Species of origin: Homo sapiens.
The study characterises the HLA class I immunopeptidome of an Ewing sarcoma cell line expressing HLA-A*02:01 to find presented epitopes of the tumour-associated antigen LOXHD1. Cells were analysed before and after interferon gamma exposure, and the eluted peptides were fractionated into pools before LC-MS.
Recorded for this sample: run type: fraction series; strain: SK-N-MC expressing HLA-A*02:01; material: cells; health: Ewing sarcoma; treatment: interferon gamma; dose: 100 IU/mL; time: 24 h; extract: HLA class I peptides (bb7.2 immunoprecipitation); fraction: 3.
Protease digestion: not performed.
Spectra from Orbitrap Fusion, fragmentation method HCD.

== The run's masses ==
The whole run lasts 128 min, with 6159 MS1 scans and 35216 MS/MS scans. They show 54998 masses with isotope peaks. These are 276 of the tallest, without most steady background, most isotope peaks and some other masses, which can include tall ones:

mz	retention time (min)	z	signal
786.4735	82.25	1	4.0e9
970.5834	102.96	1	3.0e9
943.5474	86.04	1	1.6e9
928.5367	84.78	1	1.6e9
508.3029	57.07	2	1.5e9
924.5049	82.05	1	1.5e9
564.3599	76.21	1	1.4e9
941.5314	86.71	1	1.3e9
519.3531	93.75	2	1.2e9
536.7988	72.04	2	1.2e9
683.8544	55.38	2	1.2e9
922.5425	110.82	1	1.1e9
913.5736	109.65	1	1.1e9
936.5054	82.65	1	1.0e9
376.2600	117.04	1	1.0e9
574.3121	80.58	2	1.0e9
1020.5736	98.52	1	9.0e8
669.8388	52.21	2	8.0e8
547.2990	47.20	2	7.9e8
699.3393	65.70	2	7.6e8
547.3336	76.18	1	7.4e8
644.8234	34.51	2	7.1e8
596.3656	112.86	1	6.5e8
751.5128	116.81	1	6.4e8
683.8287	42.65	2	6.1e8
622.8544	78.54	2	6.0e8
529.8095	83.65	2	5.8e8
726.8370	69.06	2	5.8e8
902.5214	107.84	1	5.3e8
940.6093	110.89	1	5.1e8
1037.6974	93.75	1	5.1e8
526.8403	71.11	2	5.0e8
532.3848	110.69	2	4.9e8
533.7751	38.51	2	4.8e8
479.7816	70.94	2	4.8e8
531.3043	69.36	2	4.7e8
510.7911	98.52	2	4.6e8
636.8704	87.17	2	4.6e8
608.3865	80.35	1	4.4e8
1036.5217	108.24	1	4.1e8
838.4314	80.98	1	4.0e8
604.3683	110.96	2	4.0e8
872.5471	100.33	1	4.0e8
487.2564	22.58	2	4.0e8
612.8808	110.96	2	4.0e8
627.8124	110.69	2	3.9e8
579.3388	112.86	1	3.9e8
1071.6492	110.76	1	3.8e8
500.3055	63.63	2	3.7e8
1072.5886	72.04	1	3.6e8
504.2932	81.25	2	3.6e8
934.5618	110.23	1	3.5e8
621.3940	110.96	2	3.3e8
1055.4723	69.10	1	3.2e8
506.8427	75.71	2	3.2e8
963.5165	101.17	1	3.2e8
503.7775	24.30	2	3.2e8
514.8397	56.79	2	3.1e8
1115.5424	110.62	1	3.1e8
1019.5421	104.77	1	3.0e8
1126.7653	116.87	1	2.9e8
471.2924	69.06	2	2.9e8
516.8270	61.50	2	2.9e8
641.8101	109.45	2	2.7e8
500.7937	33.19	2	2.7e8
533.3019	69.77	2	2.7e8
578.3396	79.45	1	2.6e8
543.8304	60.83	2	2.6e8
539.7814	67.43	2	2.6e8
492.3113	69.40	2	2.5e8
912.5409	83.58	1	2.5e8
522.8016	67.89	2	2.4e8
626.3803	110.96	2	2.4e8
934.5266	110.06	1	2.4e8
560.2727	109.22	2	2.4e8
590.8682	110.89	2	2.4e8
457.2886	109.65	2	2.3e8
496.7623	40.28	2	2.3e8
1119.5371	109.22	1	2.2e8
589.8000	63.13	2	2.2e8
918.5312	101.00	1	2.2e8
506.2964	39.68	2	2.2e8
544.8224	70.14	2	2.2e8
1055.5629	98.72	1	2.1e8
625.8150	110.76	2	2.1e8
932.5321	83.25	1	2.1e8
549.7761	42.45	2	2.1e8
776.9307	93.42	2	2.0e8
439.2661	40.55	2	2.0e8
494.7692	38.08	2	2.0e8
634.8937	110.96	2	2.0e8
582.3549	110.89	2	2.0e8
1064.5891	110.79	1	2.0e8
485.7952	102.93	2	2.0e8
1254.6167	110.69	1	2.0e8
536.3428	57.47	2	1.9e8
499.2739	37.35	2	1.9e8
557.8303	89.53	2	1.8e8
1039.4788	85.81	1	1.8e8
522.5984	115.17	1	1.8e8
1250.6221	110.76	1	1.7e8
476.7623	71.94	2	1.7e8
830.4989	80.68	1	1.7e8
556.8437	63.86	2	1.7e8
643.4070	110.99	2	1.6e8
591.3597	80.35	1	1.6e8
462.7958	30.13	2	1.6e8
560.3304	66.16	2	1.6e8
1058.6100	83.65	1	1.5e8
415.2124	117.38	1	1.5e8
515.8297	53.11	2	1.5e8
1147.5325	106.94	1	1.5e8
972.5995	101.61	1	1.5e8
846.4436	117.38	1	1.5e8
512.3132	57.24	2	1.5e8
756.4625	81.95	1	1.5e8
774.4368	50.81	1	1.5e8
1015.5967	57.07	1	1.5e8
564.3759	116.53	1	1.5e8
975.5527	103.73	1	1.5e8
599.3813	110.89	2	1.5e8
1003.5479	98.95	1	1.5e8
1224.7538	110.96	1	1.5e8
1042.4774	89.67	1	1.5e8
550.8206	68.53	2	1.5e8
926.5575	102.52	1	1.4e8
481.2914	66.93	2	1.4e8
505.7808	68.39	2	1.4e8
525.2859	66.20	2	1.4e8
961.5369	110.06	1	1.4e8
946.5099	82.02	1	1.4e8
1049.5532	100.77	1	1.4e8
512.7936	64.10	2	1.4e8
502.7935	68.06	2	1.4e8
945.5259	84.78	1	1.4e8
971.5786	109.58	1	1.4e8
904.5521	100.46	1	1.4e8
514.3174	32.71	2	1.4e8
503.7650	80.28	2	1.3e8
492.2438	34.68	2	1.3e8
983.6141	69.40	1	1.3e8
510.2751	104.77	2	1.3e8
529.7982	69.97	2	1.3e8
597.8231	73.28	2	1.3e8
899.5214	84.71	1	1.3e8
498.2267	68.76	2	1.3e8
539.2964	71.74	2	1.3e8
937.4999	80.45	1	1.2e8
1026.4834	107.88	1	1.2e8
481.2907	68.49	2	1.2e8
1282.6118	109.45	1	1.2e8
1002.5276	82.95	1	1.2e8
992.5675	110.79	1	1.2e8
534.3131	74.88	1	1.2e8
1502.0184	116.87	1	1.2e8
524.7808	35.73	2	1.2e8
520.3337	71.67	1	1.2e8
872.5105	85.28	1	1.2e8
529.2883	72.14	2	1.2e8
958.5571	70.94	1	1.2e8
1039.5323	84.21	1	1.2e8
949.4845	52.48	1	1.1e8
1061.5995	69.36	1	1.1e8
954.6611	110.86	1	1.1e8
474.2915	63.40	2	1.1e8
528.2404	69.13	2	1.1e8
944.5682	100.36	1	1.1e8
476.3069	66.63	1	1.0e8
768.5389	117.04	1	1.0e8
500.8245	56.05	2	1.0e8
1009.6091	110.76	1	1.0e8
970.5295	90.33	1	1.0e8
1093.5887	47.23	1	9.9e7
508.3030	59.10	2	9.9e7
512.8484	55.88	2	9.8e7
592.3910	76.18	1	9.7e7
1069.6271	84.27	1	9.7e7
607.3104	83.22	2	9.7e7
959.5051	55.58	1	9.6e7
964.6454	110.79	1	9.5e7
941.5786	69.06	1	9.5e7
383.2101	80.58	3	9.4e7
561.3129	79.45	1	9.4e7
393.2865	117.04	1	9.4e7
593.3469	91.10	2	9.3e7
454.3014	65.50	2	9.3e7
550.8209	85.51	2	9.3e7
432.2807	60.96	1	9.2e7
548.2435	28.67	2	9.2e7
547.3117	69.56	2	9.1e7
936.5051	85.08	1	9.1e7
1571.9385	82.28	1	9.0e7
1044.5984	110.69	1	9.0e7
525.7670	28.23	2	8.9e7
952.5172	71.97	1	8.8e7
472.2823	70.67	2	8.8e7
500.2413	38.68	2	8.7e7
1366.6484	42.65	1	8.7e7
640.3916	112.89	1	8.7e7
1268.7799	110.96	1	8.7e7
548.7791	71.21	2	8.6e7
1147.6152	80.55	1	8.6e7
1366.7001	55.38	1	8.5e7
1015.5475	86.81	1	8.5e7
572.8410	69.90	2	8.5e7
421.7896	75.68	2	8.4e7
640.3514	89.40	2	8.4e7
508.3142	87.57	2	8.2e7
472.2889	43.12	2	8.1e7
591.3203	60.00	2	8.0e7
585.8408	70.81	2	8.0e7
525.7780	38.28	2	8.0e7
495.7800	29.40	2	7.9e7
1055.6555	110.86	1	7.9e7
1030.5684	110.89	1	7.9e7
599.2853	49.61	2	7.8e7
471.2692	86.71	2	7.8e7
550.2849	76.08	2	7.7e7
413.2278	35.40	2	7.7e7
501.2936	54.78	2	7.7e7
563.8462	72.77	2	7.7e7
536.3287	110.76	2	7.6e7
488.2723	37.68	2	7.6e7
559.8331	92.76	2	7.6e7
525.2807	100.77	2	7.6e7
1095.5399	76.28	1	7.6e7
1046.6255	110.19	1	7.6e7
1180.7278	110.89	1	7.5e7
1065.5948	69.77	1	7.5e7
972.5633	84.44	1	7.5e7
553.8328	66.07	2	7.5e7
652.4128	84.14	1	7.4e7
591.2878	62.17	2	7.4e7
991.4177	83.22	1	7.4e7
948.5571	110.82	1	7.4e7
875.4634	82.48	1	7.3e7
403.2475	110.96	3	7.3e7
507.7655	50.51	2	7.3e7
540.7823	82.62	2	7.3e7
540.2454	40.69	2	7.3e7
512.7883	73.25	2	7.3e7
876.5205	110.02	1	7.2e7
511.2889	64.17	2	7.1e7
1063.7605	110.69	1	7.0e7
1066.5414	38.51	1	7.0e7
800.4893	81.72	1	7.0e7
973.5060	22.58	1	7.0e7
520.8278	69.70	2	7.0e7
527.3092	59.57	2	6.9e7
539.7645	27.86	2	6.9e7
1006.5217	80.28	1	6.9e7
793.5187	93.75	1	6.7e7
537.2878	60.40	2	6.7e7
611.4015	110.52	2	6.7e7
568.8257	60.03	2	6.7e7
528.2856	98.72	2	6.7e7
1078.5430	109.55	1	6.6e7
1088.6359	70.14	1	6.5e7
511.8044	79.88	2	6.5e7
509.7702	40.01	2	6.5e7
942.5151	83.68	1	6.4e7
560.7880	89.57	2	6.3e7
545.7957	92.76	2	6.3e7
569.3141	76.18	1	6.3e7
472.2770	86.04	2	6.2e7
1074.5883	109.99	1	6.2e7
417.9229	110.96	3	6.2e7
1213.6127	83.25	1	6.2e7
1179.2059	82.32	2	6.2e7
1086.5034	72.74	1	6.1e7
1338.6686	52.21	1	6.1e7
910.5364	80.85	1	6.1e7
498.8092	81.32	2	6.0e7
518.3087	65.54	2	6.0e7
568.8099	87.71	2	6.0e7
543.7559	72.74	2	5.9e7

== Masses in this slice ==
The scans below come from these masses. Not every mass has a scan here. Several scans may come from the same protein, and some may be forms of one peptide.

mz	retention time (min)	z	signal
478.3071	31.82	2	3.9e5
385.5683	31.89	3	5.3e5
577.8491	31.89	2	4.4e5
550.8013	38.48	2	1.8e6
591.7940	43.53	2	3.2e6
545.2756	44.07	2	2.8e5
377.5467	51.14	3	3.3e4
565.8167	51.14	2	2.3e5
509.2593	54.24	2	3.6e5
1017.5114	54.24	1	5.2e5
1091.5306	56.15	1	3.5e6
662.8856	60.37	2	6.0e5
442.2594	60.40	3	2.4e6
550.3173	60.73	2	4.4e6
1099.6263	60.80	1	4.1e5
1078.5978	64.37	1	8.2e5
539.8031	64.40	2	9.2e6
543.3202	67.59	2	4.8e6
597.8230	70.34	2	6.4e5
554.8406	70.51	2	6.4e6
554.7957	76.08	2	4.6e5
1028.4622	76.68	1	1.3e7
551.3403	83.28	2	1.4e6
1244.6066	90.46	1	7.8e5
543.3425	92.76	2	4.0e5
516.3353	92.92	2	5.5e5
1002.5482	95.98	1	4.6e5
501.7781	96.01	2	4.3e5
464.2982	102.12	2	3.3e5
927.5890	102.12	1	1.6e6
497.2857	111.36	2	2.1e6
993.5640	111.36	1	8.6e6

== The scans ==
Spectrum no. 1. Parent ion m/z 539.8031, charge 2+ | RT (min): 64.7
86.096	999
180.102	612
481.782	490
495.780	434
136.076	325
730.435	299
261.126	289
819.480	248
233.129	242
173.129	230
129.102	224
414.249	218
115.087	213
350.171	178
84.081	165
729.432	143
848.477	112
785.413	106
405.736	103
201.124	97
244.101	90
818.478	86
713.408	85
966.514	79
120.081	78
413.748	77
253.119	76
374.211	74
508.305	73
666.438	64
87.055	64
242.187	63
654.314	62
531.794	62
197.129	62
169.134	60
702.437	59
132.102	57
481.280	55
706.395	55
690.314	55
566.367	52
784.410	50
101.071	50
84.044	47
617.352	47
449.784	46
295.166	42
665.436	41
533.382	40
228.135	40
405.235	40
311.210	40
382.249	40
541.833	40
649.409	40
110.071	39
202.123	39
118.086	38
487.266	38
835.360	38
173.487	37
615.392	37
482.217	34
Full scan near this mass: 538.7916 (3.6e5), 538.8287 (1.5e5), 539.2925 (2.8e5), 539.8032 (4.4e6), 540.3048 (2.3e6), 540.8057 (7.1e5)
Peaks accounted for: y2 (253.119), y3 (350.171), y7 (818.478), b2 (261.126), b3 (374.211), b5 (615.392), b6 (729.432), b7 2+ (413.748), b2-CH4SO (197.129), b6-CH4SO (665.436), b7-NH3 2+ (405.235), a2 (233.129), Imm-K-NH3 (84.081), Imm-L/I (86.096), Imm-N (87.055), Imm-Y (136.076)
Candidate sequences:
- IM[Oxidation]LKLNPYA, probability 0.99
From: Large ribosomal subunit protein uL4 (RPL4, P36578)

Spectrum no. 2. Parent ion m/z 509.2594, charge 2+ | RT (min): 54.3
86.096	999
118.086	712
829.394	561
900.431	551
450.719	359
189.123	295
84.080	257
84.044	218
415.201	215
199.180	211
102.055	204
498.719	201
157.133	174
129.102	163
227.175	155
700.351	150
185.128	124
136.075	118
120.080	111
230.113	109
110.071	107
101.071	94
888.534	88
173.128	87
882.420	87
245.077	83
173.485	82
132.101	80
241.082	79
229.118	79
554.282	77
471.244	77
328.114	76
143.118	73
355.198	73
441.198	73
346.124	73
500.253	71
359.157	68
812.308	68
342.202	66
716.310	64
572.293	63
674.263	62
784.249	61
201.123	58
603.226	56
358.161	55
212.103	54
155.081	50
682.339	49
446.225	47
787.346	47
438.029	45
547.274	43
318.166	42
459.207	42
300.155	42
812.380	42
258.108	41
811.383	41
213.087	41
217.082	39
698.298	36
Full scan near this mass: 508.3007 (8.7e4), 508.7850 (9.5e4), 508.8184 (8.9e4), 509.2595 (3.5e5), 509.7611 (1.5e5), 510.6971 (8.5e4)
Peaks accounted for: y1 (118.086), y2 (189.123), y3 (318.166), y4 (446.225), y5 (547.274), b2 (227.175), b3 (342.202), b4 (471.244), b5 (572.293), b6 (700.351), b7 (829.394), b8 (900.431), y3-H2O (300.155), b5-H2O (554.282), b6-H2O (682.339), b7-H2O (811.383), b8-H2O (882.420), a2 (199.180), precursor-H2O 2+ (500.253), int. LD-CO (201.123), int. TQ-H2O (212.103), int. DE-CO (217.082), int. LD (229.118), int. TQ (230.113), int. DE (245.077), int. QE (258.108), int. DET-H2O (328.114), int. DET (346.124), int. LDE (358.161), int. ETQ (359.157), int. LDET (459.207), Imm-E-H2O (84.044), Imm-L/I (86.096), Imm-Q (101.071), Imm-E (102.055), b7-H2O isotope (812.380)
Candidate sequences:
- ILDETQEAV, probability 0.99
From: Charged multivesicular body protein 6 (CHMP6, Q96FZ7)

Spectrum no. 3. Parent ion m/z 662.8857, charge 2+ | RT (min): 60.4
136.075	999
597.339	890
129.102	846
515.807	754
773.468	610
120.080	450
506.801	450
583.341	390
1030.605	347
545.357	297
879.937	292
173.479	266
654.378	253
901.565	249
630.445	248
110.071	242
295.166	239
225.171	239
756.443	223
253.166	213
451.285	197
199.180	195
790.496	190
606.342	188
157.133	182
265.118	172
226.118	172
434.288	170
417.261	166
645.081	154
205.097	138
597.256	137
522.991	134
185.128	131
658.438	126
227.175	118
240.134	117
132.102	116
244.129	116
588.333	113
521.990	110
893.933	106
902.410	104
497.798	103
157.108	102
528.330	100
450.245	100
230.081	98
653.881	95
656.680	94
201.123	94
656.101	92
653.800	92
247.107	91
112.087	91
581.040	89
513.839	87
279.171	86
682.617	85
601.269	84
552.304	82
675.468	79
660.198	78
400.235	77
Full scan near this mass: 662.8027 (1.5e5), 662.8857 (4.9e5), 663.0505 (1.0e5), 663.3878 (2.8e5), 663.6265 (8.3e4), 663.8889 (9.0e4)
Peaks accounted for: y1 (132.102), y2 (295.166), y4 (552.304), b3 (417.261), b4 (545.357), b5 (658.438), b6 (773.468), b7 (901.565), b7 2+ (451.285), b8 (1030.605), b8 2+ (515.807), b9 2+ (597.339), b2-NH3 (253.166), b3-NH3 (400.235), b4-NH3 (528.330), b6-NH3 (756.443), b8-H2O 2+ (506.801), b9-H2O 2+ (588.333), a5 (630.445), precursor-H2O 2+ (653.881), precursor-NH3 2+ (654.378), int. DK (244.129), Imm-R-NH3 (112.087), Imm-F (120.080), Imm-Y (136.075)
Candidate sequences:
- RLFKIDKEYL, probability 0.99
From: Diamine acetyltransferase 1 (SAT1, P21673)

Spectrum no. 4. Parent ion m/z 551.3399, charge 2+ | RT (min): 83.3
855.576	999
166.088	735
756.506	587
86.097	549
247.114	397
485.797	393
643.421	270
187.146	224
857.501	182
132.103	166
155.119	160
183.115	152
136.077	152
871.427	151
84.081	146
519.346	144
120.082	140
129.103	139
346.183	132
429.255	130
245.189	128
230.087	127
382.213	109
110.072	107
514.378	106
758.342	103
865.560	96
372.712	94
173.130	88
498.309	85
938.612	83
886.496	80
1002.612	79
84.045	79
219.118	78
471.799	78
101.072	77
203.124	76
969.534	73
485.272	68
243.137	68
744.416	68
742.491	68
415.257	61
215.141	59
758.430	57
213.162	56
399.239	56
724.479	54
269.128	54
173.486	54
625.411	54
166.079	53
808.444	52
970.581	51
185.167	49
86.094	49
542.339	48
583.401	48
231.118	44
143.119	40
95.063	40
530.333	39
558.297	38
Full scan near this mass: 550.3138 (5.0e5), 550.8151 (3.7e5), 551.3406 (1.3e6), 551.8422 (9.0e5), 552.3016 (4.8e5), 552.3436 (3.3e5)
Peaks accounted for: y1 (132.103), y2 (245.189), y4 (514.378), y5 (643.421), y6 (756.506), y7 (855.576), y8 (1002.612), b2 (247.114), b3 (346.183), b6 (744.416), b6 2+ (372.712), b7 (857.501), b7 2+ (429.255), b8 (970.581), b8 2+ (485.797), y5-H2O (625.411), y8-CH4SO (938.612), b2-CH4SO (183.115), a2 (219.118), precursor-CH4SO 2+ (519.346), precursor-H2O 2+ (542.339), int. VL-CO (185.167), int. VL (213.162), int. LE-CO (215.141), int. LE (243.137), int. LER (399.239), int. VLER (498.309), Imm-E-H2O (84.045), Imm-L/I (86.097)
Candidate sequences:
- VM[Oxidation]VLERILL, probability 0.99
From: Cyclin-K (CCNK, O75909)

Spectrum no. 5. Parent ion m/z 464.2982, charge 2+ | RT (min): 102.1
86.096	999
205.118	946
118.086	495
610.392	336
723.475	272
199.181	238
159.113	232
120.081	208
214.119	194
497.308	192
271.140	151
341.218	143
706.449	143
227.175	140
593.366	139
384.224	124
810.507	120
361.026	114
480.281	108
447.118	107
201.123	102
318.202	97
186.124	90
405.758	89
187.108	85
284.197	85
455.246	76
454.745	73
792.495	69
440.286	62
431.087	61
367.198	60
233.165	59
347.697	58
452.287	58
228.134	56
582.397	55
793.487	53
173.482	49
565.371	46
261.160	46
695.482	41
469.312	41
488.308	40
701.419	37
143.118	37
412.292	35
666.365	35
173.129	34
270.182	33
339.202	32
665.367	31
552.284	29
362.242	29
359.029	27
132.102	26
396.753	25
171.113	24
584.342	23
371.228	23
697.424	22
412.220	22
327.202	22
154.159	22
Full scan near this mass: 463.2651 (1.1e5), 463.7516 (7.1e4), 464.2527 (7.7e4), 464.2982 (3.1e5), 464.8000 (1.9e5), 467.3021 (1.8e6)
Peaks accounted for: y1 (118.086), y2 (205.118), y3 (318.202), y5 (488.308), y7 (701.419), b2 (227.175), b3 (341.218), b4 (440.286), b5 (497.308), b6 (610.392), b7 (723.475), b8 (810.507), y2-H2O (187.108), b5-NH3 (480.281), b6-NH3 (593.366), b7-NH3 (706.449), b8-H2O (792.495), b8-NH3 (793.487), a2 (199.181), a4 (412.292), a5 (469.312), a6 (582.397), a7 (695.482), int. GL-CO (143.118), int. GL (171.113), int. IS-CO (173.129), int. NV-CO (186.124), int. IS (201.123), int. NV (214.119), int. IN (228.134), int. VGL (270.182), int. NVG (271.140), int. GLI (284.197), int. INV (327.202), int. GLIS (371.228), int. INVG (384.224), Imm-L/I (86.096)
Candidate sequences:
- LINVGLISV, probability 0.99
From: Acidic leucine-rich nuclear phosphoprotein 32 family member B (ANP32B, Q92688)

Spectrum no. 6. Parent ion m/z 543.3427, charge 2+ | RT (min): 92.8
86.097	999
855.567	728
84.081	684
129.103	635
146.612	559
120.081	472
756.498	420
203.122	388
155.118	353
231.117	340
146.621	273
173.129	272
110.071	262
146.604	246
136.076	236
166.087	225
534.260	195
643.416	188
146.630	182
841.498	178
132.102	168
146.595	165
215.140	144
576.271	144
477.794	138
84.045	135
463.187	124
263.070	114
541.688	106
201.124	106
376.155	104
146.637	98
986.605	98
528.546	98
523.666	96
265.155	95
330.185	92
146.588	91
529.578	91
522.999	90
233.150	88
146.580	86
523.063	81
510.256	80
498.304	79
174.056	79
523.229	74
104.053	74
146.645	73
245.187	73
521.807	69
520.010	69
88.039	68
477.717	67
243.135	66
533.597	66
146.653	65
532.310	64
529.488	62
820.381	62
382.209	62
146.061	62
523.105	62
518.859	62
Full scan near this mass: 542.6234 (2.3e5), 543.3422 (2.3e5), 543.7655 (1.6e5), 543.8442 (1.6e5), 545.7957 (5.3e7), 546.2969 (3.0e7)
Against scan 4, the neutral mass is about 15.99 Da lighter. Shared peaks include scan 4's y1, y2, y5, y6 and y7. Shifted by that mass, divided by the ion's charge: that scan's b2 to 231.117, b3 to 330.185, b7 to 841.498, b8 2+ to 477.794, y8 to 986.605.
Peaks accounted for: y1 (132.102), y2 (245.187), y5 (643.416), y6 (756.498), y7 (855.567), y8 (986.605), b2 (231.117), b3 (330.185), b7 (841.498), b8 2+ (477.794), a2 (203.122), int. VLER (498.304), Imm-E-H2O (84.045), Imm-L/I (86.097), Imm-M (104.053)
Candidate sequences:
- VMVLERILL, probability 0.99
From: Cyclin-K (CCNK, O75909)

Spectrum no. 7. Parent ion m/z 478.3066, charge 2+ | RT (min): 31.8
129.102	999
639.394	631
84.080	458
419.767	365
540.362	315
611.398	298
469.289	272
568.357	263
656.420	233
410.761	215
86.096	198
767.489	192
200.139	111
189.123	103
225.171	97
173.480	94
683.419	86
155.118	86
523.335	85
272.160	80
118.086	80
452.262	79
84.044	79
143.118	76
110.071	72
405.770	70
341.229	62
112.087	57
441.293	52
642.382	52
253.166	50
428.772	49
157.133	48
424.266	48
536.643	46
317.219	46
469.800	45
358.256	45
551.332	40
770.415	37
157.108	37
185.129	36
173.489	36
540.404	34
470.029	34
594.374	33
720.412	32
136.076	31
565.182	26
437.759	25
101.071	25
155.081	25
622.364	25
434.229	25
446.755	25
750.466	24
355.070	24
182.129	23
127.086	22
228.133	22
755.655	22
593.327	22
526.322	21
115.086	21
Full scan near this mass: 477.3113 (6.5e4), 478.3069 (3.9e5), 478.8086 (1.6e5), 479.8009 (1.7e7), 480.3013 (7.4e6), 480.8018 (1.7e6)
Peaks accounted for: y1 (118.086), y2 (189.123), y3 (317.219), b3 (341.229), b4 (469.289), b5 (568.357), b6 (639.394), b7 (767.489), b8 2+ (419.767), b2-NH3 (253.166), b4-NH3 (452.262), b5-NH3 (551.332), b6-NH3 (622.364), b7-NH3 (750.466), b8-H2O 2+ (410.761), a4 (441.293), a5 (540.362), a6 (611.398), Imm-Q-NH3 (84.044), Imm-K-NH3 (84.080), Imm-L/I (86.096), Imm-Q (101.071), Imm-R-NH3 (112.087)
Candidate sequences:
- RLAQVAKAV, probability 0.99
From: Talin-1 (TLN1, Q9Y490) (or a close relative)

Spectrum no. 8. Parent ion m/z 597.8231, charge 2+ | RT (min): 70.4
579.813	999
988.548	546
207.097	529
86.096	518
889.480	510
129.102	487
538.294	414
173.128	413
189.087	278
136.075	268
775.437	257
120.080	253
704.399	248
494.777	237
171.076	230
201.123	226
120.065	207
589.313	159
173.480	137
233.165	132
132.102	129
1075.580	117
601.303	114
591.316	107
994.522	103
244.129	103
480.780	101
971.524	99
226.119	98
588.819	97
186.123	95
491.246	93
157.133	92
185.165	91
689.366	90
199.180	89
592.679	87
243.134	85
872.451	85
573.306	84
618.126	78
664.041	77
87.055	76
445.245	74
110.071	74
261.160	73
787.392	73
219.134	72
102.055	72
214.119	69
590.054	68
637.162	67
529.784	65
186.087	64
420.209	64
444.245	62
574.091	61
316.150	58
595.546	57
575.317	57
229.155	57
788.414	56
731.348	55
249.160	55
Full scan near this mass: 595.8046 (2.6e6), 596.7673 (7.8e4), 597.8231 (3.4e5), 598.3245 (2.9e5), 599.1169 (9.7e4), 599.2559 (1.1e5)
Peaks accounted for: y1 (120.065), y2 (207.097), y4 (420.209), y5 (491.246), y9 (994.522), b2 (201.123), b3 (316.150), b4 (444.245), b5 (591.316), b6 (704.399), b7 (775.437), b8 (889.480), b8 2+ (445.245), b9 (988.548), b9 2+ (494.777), b10 (1075.580), b10 2+ (538.294), y1-H2O (102.055), y2-H2O (189.087), b5-H2O (573.306), b8-NH3 (872.451), b9-NH3 (971.524), b10-NH3 2+ (529.784), a2 (173.128), precursor-H2O 2+ (588.819), precursor-NH3 2+ (589.313), int. AN (186.087), int. NV-CO (186.123), int. NV (214.119), int. FL-CO (233.165), int. DK (244.129), int. FL (261.160), Imm-L/I (86.096), Imm-N (87.055), Imm-F (120.080)
Candidate sequences:
- SLDKFLANVST, probability 0.99
From: Hemoglobin subunit alpha (HBA, P01966, Bos taurus) (or a close relative), a common contaminant

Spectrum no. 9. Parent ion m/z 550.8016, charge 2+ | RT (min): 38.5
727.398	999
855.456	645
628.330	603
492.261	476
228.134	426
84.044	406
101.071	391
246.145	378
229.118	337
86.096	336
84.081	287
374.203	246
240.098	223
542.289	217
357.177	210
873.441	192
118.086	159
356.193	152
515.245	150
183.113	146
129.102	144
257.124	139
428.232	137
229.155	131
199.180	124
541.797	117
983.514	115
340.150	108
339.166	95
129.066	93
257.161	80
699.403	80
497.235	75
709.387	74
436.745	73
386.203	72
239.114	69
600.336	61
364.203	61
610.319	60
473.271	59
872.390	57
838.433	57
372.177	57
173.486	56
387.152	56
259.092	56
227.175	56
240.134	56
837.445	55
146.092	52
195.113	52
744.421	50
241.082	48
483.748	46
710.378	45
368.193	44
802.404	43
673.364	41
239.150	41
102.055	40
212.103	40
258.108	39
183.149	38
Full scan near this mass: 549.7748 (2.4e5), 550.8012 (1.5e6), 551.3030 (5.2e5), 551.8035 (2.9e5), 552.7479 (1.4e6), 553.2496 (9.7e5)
Peaks accounted for: y1 (118.086), y2 (246.145), y3 (374.203), y4 (473.271), b2 (257.161), b3 (386.203), b4 (515.245), b5 (628.330), b6 (727.398), b6 2+ (364.203), b7 (855.456), b7 2+ (428.232), b8 (983.514), b8 2+ (492.261), y2-H2O (228.134), y2-NH3 (229.118), y3-H2O (356.193), y3-NH3 (357.177), b2-H2O (239.150), b2-NH3 (240.134), b3-H2O (368.193), b4-H2O (497.235), b5-H2O (610.319), b6-H2O (709.387), b6-NH3 (710.378), b7-H2O (837.445), b7-NH3 (838.433), b8-NH3 2+ (483.748), a5 (600.336), a6 (699.403), precursor-H2O 2+ (541.797), precursor-NH3 2+ (542.289), int. QE-H2O (240.098), int. EE-H2O (241.082), int. QQ (257.124), int. QE (258.108), int. EE (259.092), int. EEL (372.177), int. QEE (387.152), Imm-E-H2O (84.044), Imm-K-NH3 (84.081), Imm-L/I (86.096), Imm-Q (101.071), Imm-E (102.055)
Candidate sequences:
- KQEELVQQV, probability 0.99
From: Methyl-CpG-binding domain protein 3 (MBD3, O95983)

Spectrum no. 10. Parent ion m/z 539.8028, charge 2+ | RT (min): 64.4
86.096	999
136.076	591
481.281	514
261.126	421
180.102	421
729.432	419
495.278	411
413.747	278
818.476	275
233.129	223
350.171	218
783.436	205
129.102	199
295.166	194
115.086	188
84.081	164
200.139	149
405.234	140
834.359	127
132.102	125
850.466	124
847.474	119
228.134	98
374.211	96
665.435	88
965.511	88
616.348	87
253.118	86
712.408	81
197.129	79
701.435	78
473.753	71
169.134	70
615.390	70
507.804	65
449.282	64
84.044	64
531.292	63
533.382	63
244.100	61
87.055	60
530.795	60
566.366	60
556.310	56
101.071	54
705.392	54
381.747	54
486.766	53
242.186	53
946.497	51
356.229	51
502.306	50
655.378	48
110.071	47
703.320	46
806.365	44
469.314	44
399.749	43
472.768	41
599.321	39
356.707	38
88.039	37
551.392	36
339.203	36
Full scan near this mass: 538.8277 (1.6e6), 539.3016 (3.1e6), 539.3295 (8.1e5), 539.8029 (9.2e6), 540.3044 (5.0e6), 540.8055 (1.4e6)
The same precursor as scan 1 and at about the same time. The peaks in common include that scan's b2, b3, b5, b6, b7 2+, y2, y3 and y7.
Peaks accounted for: y2 (253.118), y3 (350.171), y6 (705.392), y7 (818.476), y8 (965.511), b2 (261.126), b3 (374.211), b4 (502.306), b5 (615.390), b6 (729.432), b7 2+ (413.747), b8 2+ (495.278), b2-CH4SO (197.129), b5-CH4SO (551.392), b6-CH4SO (665.435), b6-NH3 (712.408), b6-NH3 2+ (356.707), b7-NH3 2+ (405.234), b8-NH3 2+ (486.766), a2 (233.129), a6 (701.435), precursor-CH4SO 2+ (507.804), precursor-H2O 2+ (530.795), precursor-NH3 2+ (531.292), int. LK (242.186), int. LKLN (469.314), Imm-K-NH3 (84.081), Imm-L/I (86.096), Imm-N (87.055), Imm-Y (136.076)
Candidate sequences:
- IM[Oxidation]LKLNPYA, probability 0.99
From: Large ribosomal subunit protein uL4 (RPL4, P36578)
Another precursor seems to contribute: NLKEGLQYL, charge 2, m/z 539.30; its peaks: y1 (132.102), b2 (228.134), y2 (295.166), b3 (356.229), b6 (655.378), b7 (783.436), y7 (850.466), b8 (946.497)

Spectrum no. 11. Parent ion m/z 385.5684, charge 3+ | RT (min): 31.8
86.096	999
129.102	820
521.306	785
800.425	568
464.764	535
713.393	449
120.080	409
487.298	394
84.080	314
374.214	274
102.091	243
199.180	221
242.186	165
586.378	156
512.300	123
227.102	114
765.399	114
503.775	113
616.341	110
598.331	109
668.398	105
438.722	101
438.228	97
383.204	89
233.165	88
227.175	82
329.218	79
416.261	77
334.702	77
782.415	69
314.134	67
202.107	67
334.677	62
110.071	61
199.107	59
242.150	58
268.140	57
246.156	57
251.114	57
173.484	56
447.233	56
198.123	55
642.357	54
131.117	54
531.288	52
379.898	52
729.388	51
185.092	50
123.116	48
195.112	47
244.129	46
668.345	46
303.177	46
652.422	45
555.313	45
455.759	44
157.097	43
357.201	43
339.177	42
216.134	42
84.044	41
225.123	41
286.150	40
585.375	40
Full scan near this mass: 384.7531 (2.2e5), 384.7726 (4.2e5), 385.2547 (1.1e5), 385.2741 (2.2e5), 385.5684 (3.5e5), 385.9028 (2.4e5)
Peaks accounted for: y2 (246.156), y3 (374.214), y4 (487.298), y5 (616.341), y6 (713.393), y6 2+ (357.201), y7 (800.425), y8 2+ (464.764), y9 2+ (521.306), b2 (227.175), b6 (668.398), b6 2+ (334.702), y5-H2O (598.331), y7-H2O (782.415), y8-H2O 2+ (455.759), y9-H2O 2+ (512.300), a2 (199.180), int. SP-CO (157.097), int. SP (185.092), int. KS-H2O (198.123), int. PE-CO (199.107), int. KS (216.134), int. PE (227.102), int. IQ (242.150), int. LK (242.186), int. SPE (314.134), int. LKS (329.218), Imm-E-H2O (84.044), Imm-K-NH3 (84.080), Imm-L/I (86.096)
Candidate sequences:
- ILKSPEIQRA, probability 0.99
From: Large ribosomal subunit protein uL4 (RPL4, P36578)

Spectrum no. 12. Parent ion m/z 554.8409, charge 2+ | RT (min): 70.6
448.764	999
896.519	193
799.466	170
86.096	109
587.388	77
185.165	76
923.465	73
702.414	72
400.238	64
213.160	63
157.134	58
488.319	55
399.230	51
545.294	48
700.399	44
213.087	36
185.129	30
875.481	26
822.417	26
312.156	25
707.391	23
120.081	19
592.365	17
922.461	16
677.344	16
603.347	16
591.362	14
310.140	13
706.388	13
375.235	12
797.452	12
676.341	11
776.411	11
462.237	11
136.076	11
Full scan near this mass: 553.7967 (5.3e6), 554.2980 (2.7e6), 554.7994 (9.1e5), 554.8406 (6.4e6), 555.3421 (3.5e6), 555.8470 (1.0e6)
Peaks accounted for: y3 (375.235), y4 (488.319), y5 (587.388), y6 (702.414), y7 (799.466), y7 2+ (400.238), y8 (896.519), y8 2+ (448.764), b2 (213.160), b6-H2O (603.347), a2 (185.165), int. PD (213.087), int. PPD (310.140), int. PDV (312.156), Imm-L/I (86.096)
Candidate sequences:
- VLPPDVLTRV, probability 0.99
From: Cysteine--tRNA ligase, cytoplasmic (CARS1, P49589)

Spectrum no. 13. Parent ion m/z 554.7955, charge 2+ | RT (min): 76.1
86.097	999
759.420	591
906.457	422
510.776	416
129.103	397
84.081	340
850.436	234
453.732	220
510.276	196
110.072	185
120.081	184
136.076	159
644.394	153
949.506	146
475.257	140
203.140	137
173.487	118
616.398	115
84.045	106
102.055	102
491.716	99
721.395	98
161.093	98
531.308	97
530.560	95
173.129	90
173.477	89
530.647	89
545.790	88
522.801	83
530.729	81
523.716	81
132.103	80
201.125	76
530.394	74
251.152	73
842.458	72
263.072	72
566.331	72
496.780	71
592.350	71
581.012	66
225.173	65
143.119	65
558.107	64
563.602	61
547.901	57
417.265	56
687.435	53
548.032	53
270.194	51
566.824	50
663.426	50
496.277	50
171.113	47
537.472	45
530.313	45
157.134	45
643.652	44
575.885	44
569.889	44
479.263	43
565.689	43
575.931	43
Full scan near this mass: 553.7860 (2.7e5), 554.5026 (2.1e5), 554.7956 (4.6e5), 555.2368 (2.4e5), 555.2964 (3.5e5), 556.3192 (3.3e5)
Peaks accounted for: y2 (203.140), b2 (270.194), b3 (417.265), b5 (531.308), b6 (644.394), b7 (759.420), b8 (906.457), b8 2+ (453.732), b9 2+ (510.276), b8-CH4SO (842.458), a6 (616.398), precursor-CH4SO 2+ (522.801), precursor-H2O 2+ (545.790), Imm-L/I (86.097), Imm-F (120.081)
Candidate sequences:
- RIFGGLDM[Oxidation]LA, probability 0.99
From: Acidic leucine-rich nuclear phosphoprotein 32 family member B (ANP32B, Q92688)
Another precursor seems to contribute: HLLDLEEVAA, charge 2, m/z 555.30; its peaks: y2 (161.093), b2 (251.152), b4 (479.263), b5 (592.350), b6 (721.395), b7 (850.436), b8 (949.506)

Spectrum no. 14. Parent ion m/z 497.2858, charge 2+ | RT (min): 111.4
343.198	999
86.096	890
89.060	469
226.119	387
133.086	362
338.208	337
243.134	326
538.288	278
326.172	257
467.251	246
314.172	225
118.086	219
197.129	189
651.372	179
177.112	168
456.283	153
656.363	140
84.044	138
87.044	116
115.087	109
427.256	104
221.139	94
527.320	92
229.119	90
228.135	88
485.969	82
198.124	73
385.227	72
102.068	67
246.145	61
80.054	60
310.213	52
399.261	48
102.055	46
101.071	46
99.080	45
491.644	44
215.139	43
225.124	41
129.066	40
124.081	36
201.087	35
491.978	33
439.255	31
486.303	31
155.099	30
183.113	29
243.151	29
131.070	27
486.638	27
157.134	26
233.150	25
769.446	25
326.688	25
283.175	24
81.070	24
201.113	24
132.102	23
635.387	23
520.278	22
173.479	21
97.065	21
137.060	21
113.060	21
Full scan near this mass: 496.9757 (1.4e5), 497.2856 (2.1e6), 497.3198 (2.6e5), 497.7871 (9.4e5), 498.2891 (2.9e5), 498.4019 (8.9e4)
Peaks accounted for: y1 (118.086), y2 (246.145), y3 (343.198), y4 (456.283), y5 (527.320), y6 (656.363), y7 (769.446), b2 (225.124), b3 (338.208), b4 (467.251), b5 (538.288), b6 (651.372), y2-H2O (228.135), y2-NH3 (229.119), y3-NH3 (326.172), y4-NH3 (439.255), b5-H2O (520.278), a1 (84.044), a2 (197.129), a3 (310.213), int. PQ-CO (198.124), int. EA (201.087), int. LE-CO (215.139), int. PQ (226.119), int. LE (243.134), int. LEA (314.172), int. ILEA (427.256), Imm-L/I (86.096), Imm-Q (101.071), Imm-E (102.055)
Candidate sequences:
- [Gln->pyro-Glu]-QILEAIPQV, probability 0.99
From: GMP reductase 2 (GMPR2, Q9P2T1)

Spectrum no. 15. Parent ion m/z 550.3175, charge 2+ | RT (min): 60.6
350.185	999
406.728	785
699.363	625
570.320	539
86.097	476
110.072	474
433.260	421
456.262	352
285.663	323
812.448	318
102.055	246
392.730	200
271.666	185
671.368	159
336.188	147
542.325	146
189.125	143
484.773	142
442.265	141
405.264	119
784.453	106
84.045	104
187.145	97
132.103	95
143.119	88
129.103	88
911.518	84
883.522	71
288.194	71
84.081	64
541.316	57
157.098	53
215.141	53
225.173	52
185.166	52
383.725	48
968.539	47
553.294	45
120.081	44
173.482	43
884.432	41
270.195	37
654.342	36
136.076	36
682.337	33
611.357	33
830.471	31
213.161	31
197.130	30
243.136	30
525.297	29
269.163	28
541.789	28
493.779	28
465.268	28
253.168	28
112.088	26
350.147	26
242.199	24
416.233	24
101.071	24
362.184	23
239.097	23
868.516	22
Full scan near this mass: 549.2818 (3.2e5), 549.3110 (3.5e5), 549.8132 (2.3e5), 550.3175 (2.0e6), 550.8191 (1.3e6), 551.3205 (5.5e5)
Peaks accounted for: y1 (132.103), y2 (189.125), y3 (288.194), b2 (270.195), b3 (433.260), b4 (570.320), b4 2+ (285.663), b5 (699.363), b5 2+ (350.185), b6 (812.448), b6 2+ (406.728), b7 (911.518), b7 2+ (456.262), b8 (968.539), b8 2+ (484.773), b2-NH3 (253.168), b3-NH3 (416.233), b4-NH3 (553.294), b5-NH3 (682.337), a2 (242.199), a3 (405.264), a4 (542.325), a5 (671.368), a6 (784.453), a7 (883.522), precursor-H2O 2+ (541.316), int. VG-CO (129.103), int. VG (157.098), int. LV-CO (185.166), int. LV (213.161), int. EL-CO (215.141), int. EL (243.136), Imm-E-H2O (84.045), Imm-L/I (86.097), Imm-E (102.055), Imm-H (110.072), Imm-R-NH3 (112.088), Imm-Y (136.076)
Candidate sequences:
- RLYHELVGL, probability 0.99
From: Rho GTPase-activating protein 45 (ARHGAP45, Q92619)

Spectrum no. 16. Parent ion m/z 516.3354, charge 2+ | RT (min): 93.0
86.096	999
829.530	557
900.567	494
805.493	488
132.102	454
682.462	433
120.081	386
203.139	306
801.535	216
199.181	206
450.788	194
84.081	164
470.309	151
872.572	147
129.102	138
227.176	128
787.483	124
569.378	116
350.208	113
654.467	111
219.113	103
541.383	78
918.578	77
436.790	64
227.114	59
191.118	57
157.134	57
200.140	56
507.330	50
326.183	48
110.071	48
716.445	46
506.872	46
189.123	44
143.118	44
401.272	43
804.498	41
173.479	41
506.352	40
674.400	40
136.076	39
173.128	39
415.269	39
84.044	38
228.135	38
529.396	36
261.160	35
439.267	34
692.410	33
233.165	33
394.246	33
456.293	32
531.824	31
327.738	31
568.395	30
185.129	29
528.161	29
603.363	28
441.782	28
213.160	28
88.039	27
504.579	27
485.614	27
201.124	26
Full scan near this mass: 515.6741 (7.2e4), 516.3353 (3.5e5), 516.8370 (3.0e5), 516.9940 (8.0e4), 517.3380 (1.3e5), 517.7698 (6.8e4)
Peaks accounted for: y1 (132.102), y2 (203.139), y3 (350.208), y7 (805.493), y8 (918.578), b2 (227.176), b4 (470.309), b5 (569.378), b6 (682.462), b7 (829.530), b7 2+ (415.269), b8 (900.567), b8 2+ (450.788), y2-H2O (185.129), y7-H2O (787.483), y7-H2O 2+ (394.246), b8-H2O 2+ (441.782), a2 (199.181), a5 (541.383), a6 (654.467), a7 (801.535), a8 (872.572), precursor-H2O 2+ (507.330), int. LS-CO (173.128), int. FA-CO (191.118), int. LS (201.124), int. VL (213.160), int. FA (219.113), int. LF-CO (233.165), int. LF (261.160), int. LSRV (456.293), Imm-L/I (86.096), Imm-F (120.081)
Candidate sequences:
- LLSRVLFAL, probability 0.95
From: Peroxisomal membrane protein 4 (PXMP4, Q9Y6I8)

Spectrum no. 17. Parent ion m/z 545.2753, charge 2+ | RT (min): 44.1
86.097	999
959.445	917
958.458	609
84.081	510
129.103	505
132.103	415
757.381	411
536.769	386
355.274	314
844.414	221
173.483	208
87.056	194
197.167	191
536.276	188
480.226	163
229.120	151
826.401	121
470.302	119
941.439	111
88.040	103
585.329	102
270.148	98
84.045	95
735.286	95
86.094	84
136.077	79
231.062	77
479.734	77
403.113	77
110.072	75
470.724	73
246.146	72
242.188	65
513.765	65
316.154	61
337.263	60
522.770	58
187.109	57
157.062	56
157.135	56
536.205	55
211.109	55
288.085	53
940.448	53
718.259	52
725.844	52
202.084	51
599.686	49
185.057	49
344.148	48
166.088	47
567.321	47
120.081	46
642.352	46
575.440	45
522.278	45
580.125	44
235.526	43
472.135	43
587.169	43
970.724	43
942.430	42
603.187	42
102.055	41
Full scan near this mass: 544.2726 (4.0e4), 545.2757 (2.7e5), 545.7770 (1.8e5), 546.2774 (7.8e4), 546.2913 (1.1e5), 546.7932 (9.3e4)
Peaks accounted for: y1 (132.103), y2 (246.146), y7 (735.286), b2 (242.188), b3 (355.274), b4 (470.302), b5 (585.329), b6 (642.352), b7 (757.381), b8 (844.414), b9 (958.458), b9 2+ (479.734), y2-NH3 (229.120), y3-NH3 (316.154), y7-NH3 (718.259), b3-H2O (337.263), b5-H2O (567.321), b8-H2O (826.401), b9-H2O (940.448), b9-H2O 2+ (470.724), precursor-H2O 2+ (536.276), precursor-NH3 2+ (536.769), int. SN (202.084), int. DD (231.062), int. DDG (288.085), int. IDD (344.148), int. DDGD (403.113), Imm-K-NH3 (84.081), Imm-L/I (86.097), Imm-N (87.056), Imm-D (88.040)
Candidate sequences:
- KIIDDGDSNL, probability 0.99
From: RANBP2-like and GRIP domain-containing protein 5/6 (RGPD5, Q99666) (or a close relative)

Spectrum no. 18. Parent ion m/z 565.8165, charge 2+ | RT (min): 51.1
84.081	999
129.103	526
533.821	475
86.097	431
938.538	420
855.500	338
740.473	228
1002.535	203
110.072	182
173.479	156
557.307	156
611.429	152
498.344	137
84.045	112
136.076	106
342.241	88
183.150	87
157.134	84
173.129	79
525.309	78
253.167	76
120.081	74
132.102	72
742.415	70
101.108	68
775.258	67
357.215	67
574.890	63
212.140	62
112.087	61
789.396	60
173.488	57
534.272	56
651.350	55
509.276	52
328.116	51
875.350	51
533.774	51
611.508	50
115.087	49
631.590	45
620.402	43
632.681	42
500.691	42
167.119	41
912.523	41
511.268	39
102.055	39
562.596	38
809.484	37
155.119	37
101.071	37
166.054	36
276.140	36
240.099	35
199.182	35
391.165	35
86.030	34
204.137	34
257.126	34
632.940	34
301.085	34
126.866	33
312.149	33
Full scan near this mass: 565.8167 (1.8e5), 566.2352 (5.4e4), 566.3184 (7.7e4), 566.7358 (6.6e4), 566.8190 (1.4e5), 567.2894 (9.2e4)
Peaks accounted for: y1 (132.102), y3 (342.241), y4 (498.344), y5 (611.429), y6 (740.473), y7 (855.500), y8 (1002.535), b2 (276.140), b3 (391.165), b6 (789.396), y8-CH4SO (938.538), b2-CH4SO (212.140), a1 (101.108), precursor-CH4SO 2+ (533.821), precursor-NH3 2+ (557.307), Imm-E-H2O (84.045), Imm-K-NH3 (84.081), Imm-L/I (86.097), Imm-E (102.055), Imm-R-NH3 (112.087)
Candidate sequences:
- KM[Oxidation]DELRPLI, probability 0.99
From: Noelin (OLFM1, Q99784)

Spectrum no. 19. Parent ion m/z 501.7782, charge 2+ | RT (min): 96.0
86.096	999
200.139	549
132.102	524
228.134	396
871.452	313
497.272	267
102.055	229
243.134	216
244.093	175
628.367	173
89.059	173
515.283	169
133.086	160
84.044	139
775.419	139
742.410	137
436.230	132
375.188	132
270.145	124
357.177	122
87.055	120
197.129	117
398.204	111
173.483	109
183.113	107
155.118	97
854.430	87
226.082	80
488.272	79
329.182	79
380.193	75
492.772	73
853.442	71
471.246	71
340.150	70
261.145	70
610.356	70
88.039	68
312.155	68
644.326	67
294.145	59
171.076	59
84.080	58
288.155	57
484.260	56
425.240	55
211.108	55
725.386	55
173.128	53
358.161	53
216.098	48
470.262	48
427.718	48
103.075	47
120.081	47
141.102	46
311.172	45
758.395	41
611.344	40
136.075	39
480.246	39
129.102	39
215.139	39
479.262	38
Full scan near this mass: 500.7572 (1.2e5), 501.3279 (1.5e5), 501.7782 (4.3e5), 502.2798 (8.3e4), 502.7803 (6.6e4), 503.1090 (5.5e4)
Peaks accounted for: y1 (132.102), y2 (261.145), y3 (375.188), y4 (488.272), y7 (775.419), b2 (228.134), b3 (329.182), b5 (515.283), b6 (628.367), b7 (742.410), b8 (871.452), y2-H2O (243.134), y3-H2O (357.177), y3-NH3 (358.161), y4-H2O (470.262), y4-NH3 (471.246), y7-NH3 (758.395), b2-NH3 (211.108), b3-H2O (311.172), b3-NH3 (312.155), b4-H2O (398.204), b5-H2O (497.272), b6-H2O (610.356), b6-NH3 (611.344), b7-NH3 (725.386), b8-H2O (853.442), b8-NH3 (854.430), a1 (87.055), a2 (200.139), precursor-H2O 2+ (492.772), int. LT-H2O (197.129), int. LT (215.139), int. NE-CO (216.098), int. NE-H2O (226.082), int. NE (244.093), int. TSV-H2O (270.145), int. TSV (288.155), Imm-E-H2O (84.044), Imm-L/I (86.096), Imm-E (102.055)
Candidate sequences:
- NLTSVLNEL, probability 0.99
From: Noelin (OLFM1, Q99784)

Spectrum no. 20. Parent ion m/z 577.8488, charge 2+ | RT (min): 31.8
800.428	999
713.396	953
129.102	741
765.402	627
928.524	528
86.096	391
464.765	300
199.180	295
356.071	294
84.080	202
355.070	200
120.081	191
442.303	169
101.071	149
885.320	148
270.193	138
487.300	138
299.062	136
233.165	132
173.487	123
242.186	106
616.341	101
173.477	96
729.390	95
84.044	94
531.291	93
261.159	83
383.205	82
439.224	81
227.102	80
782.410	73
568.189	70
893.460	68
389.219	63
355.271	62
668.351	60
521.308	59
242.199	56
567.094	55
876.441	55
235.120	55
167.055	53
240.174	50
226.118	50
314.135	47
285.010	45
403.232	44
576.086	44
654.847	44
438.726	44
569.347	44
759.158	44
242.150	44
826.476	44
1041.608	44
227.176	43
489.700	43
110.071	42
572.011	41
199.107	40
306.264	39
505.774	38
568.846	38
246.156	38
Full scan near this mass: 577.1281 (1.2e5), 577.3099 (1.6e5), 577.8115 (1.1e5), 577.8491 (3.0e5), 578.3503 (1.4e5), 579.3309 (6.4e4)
Same neutral mass as scan 11, in a different charge state and at about the same time. Recurring here: scan 11's b2, y2, y4, y5, y6, y7, y8 2+ and y9 2+.
Peaks accounted for: y2 (246.156), y4 (487.300), y5 (616.341), y6 (713.396), y7 (800.428), y8 (928.524), y8 2+ (464.765), y9 (1041.608), y9 2+ (521.308), b2 (227.176), b3 (355.271), b4 (442.303), y7-H2O (782.410), a2 (199.180), precursor-H2O 2+ (568.846), int. PE-CO (199.107), int. PE (227.102), int. IQ (242.150), int. LK (242.186), int. SPE (314.135), Imm-E-H2O (84.044), Imm-K-NH3 (84.080), Imm-L/I (86.096), Imm-Q (101.071), precursor-H2O 2+ isotope (569.347)
Candidate sequences:
- ILKSPEIQRA, probability 0.99
From: Large ribosomal subunit protein uL4 (RPL4, P36578)
Another precursor seems to contribute: FLQPHQREV, charge 2, m/z 577.31; its peaks: b2 (261.159), b3 (389.219), y3 (403.232), y4 (531.291), y5 (668.351), y6 (765.402), y7 (893.460)

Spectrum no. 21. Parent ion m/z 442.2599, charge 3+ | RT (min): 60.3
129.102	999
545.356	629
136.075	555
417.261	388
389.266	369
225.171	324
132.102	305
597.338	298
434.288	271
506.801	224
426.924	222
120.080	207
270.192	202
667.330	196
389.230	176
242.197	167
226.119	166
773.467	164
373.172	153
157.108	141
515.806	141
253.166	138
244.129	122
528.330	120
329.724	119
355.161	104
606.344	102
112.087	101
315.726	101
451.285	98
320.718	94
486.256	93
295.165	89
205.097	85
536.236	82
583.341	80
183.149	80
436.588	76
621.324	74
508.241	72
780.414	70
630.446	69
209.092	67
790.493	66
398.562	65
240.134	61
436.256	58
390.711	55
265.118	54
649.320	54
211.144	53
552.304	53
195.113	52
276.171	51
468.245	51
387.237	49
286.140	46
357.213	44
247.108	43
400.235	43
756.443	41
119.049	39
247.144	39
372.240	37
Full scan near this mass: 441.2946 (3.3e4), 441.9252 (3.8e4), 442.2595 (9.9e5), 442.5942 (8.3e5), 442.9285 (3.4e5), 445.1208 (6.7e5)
Same neutral mass as scan 3, at another charge and at about the same time. Recurring here: scan 3's b4, b6, b7 2+, b8 2+, b9 2+, y1, y2 and y4.
Peaks accounted for: y1 (132.102), y2 (295.165), y4 (552.304), y5 (667.330), y6 (780.414), y6 2+ (390.711), b2 (270.192), b3 (417.261), b4 (545.356), b5 2+ (329.724), b6 (773.467), b6 2+ (387.237), b7 2+ (451.285), b8 2+ (515.806), b9 2+ (597.338), y5-H2O (649.320), b2-NH3 (253.166), b3-NH3 (400.235), b4-NH3 (528.330), b5-H2O 2+ (320.718), b6-NH3 (756.443), b8-H2O 2+ (506.801), a2 (242.197), a3 (389.266), precursor-H2O 3+ (436.256), precursor-NH3 3+ (436.588), int. DK (244.129), int. FK (276.171), int. DKE-H2O (355.161), int. KID (357.213), int. DKE (373.172), int. IDKE (486.256), int. DKEY (536.236), Imm-R-NH3 (112.087), Imm-F (120.080), Imm-Y (136.075)
Candidate sequences:
- RLFKIDKEYL, probability 0.99
From: Diamine acetyltransferase 1 (SAT1, P21673)

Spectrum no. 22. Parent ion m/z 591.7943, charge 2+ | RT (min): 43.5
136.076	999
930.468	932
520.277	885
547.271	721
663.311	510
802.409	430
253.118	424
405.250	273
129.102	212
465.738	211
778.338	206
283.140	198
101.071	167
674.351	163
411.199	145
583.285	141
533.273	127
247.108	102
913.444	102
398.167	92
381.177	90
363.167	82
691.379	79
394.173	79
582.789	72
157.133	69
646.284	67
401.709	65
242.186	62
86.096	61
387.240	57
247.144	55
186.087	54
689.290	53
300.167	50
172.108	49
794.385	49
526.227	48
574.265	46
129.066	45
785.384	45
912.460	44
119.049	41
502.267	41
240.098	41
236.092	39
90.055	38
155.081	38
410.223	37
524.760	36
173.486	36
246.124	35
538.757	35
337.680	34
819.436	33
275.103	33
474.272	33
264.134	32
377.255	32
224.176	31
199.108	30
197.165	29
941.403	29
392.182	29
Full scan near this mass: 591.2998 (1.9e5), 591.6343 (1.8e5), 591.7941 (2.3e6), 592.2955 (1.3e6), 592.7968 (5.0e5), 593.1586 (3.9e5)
Peaks accounted for: y1 (90.055), y2 (253.118), y3 (381.177), y6 (663.311), y7 (778.338), y8 (941.403), b2 (242.186), b3 (405.250), b4 (520.277), b6 (674.351), b6 2+ (337.680), b7 (802.409), b7 2+ (401.709), b8 (930.468), b8 2+ (465.738), b9 2+ (547.271), y3-H2O (363.167), y6-NH3 (646.284), b2-H2O (224.176), b3-H2O (387.240), b4-H2O (502.267), b5-H2O 2+ (300.167), b7-NH3 (785.384), b8-H2O (912.460), b8-NH3 (913.444), b9-NH3 2+ (538.757), a3 (377.255), precursor-H2O 2+ (582.789), precursor-NH3 2+ (583.285), int. PG (155.081), int. GQ (186.087), int. PGQ (283.140), int. LYD (392.182), int. DPGQ (398.167), int. PGQQ (411.199), int. PGQQY (574.265), Imm-L/I (86.096), Imm-Q (101.071), Imm-Y (136.076)
Candidate sequences:
- KLYDPGQQYA, probability 0.99
From: Rho GTPase-activating protein 45 (ARHGAP45, Q92619)

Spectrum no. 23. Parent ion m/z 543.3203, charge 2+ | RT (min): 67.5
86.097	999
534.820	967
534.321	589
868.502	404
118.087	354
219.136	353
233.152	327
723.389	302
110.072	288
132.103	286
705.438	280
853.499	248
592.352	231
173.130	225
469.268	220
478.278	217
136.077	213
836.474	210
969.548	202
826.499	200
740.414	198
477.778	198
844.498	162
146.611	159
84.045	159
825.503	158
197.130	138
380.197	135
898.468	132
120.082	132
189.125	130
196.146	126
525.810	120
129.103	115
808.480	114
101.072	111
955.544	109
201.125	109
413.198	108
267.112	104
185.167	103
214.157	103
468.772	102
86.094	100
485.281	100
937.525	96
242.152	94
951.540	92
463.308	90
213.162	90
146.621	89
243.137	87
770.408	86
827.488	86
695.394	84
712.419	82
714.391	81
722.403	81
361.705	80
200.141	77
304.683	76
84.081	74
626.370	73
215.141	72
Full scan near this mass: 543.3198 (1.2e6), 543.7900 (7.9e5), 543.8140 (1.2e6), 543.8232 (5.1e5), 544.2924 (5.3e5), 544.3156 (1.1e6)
Peaks accounted for: y1 (132.103), y2 (233.152), y7 (844.498), b2 (242.152), b5 (626.370), b6 (740.414), b7 (853.499), b8 2+ (477.778), y2-H2O (215.141), y6-NH3 (714.391), b5-H2O 2+ (304.683), b6-H2O (722.403), b6-NH3 (723.389), b6-H2O 2+ (361.705), b7-NH3 (836.474), b8-NH3 (937.525), b8-H2O 2+ (468.772), b8-NH3 2+ (469.268), a1 (101.072), a2 (214.157), a6 (712.419), a7 (825.503), precursor-H2O 2+ (534.321), Imm-Q-NH3 (84.045), Imm-L/I (86.097), b8 2+ isotope (478.278)
Candidate sequences:
- QLLRDNLTL, probability 0.99
From: 14-3-3 protein eta (YWHAH, Q04917) (or a close relative)

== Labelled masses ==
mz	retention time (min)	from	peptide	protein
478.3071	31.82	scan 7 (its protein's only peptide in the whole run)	RLAQVAKAV	TLN1 (or a close relative) (rests on one peptide)
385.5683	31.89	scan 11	ILKSPEIQRA	RPL4
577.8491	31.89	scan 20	ILKSPEIQRA	RPL4
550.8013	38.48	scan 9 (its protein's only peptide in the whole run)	KQEELVQQV	MBD3 (rests on one peptide)
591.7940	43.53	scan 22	KLYDPGQQYA	ARHGAP45
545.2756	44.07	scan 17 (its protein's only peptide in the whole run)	KIIDDGDSNL	RGPD5 (or a close relative) (rests on one peptide)
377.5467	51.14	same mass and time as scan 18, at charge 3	KM[Oxidation]DELRPLI	OLFM1
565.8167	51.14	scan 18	KM[Oxidation]DELRPLI	OLFM1
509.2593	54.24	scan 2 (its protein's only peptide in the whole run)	ILDETQEAV	CHMP6 (rests on one peptide)
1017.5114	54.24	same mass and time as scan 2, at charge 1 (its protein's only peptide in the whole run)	ILDETQEAV	CHMP6 (rests on one peptide)
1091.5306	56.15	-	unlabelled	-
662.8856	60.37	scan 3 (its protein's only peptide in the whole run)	RLFKIDKEYL	SAT1 (rests on one peptide)
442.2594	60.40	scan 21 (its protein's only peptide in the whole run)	RLFKIDKEYL	SAT1 (rests on one peptide)
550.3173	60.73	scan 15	RLYHELVGL	ARHGAP45
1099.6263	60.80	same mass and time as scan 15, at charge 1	RLYHELVGL	ARHGAP45
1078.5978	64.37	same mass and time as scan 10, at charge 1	IM[Oxidation]LKLNPYA	RPL4
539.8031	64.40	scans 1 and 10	IM[Oxidation]LKLNPYA	RPL4
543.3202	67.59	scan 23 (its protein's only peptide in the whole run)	QLLRDNLTL	YWHAH (or a close relative) (rests on one peptide)
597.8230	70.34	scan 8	SLDKFLANVST	HBA of Bos taurus (or a close relative), a contaminant
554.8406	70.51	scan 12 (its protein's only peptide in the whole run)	VLPPDVLTRV	CARS1 (rests on one peptide)
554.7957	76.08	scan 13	RIFGGLDM[Oxidation]LA	ANP32B
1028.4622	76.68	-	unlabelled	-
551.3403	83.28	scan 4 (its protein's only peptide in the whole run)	VM[Oxidation]VLERILL	CCNK (rests on one peptide)
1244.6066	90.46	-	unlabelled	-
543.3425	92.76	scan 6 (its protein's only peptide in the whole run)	VMVLERILL	CCNK (rests on one peptide)
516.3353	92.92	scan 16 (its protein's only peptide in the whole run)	LLSRVLFAL	PXMP4 (rests on one peptide)
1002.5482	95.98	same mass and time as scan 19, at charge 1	NLTSVLNEL	OLFM1
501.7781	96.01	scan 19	NLTSVLNEL	OLFM1
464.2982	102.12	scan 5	LINVGLISV	ANP32B
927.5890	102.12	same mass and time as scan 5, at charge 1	LINVGLISV	ANP32B
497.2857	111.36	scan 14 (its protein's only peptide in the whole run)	[Gln->pyro-Glu]-QILEAIPQV	GMPR2 (rests on one peptide)
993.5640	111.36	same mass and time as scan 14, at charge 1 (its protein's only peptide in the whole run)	[Gln->pyro-Glu]-QILEAIPQV	GMPR2 (rests on one peptide)

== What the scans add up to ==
- Scans 1, 10, 11 and 20: 2 peptides of Large ribosomal subunit protein uL4 (RPL4, P36578). These scans cover residues 292-301 and 324-332 of its 427 residues.
- Scans 5 and 13: 2 peptides of Acidic leucine-rich nuclear phosphoprotein 32 family member B (ANP32B, Q92688). These scans cover residues 49-57 and 75-84 of its 251 residues.
- Scans 15 and 22: 2 peptides of Rho GTPase-activating protein 45 (ARHGAP45, Q92619). These scans cover residues 532-541 and 848-856 of its 1136 residues.
- Scans 18 and 19: 2 peptides of Noelin (OLFM1, Q99784). These scans cover residues 157-165 and 187-195 of its 485 residues.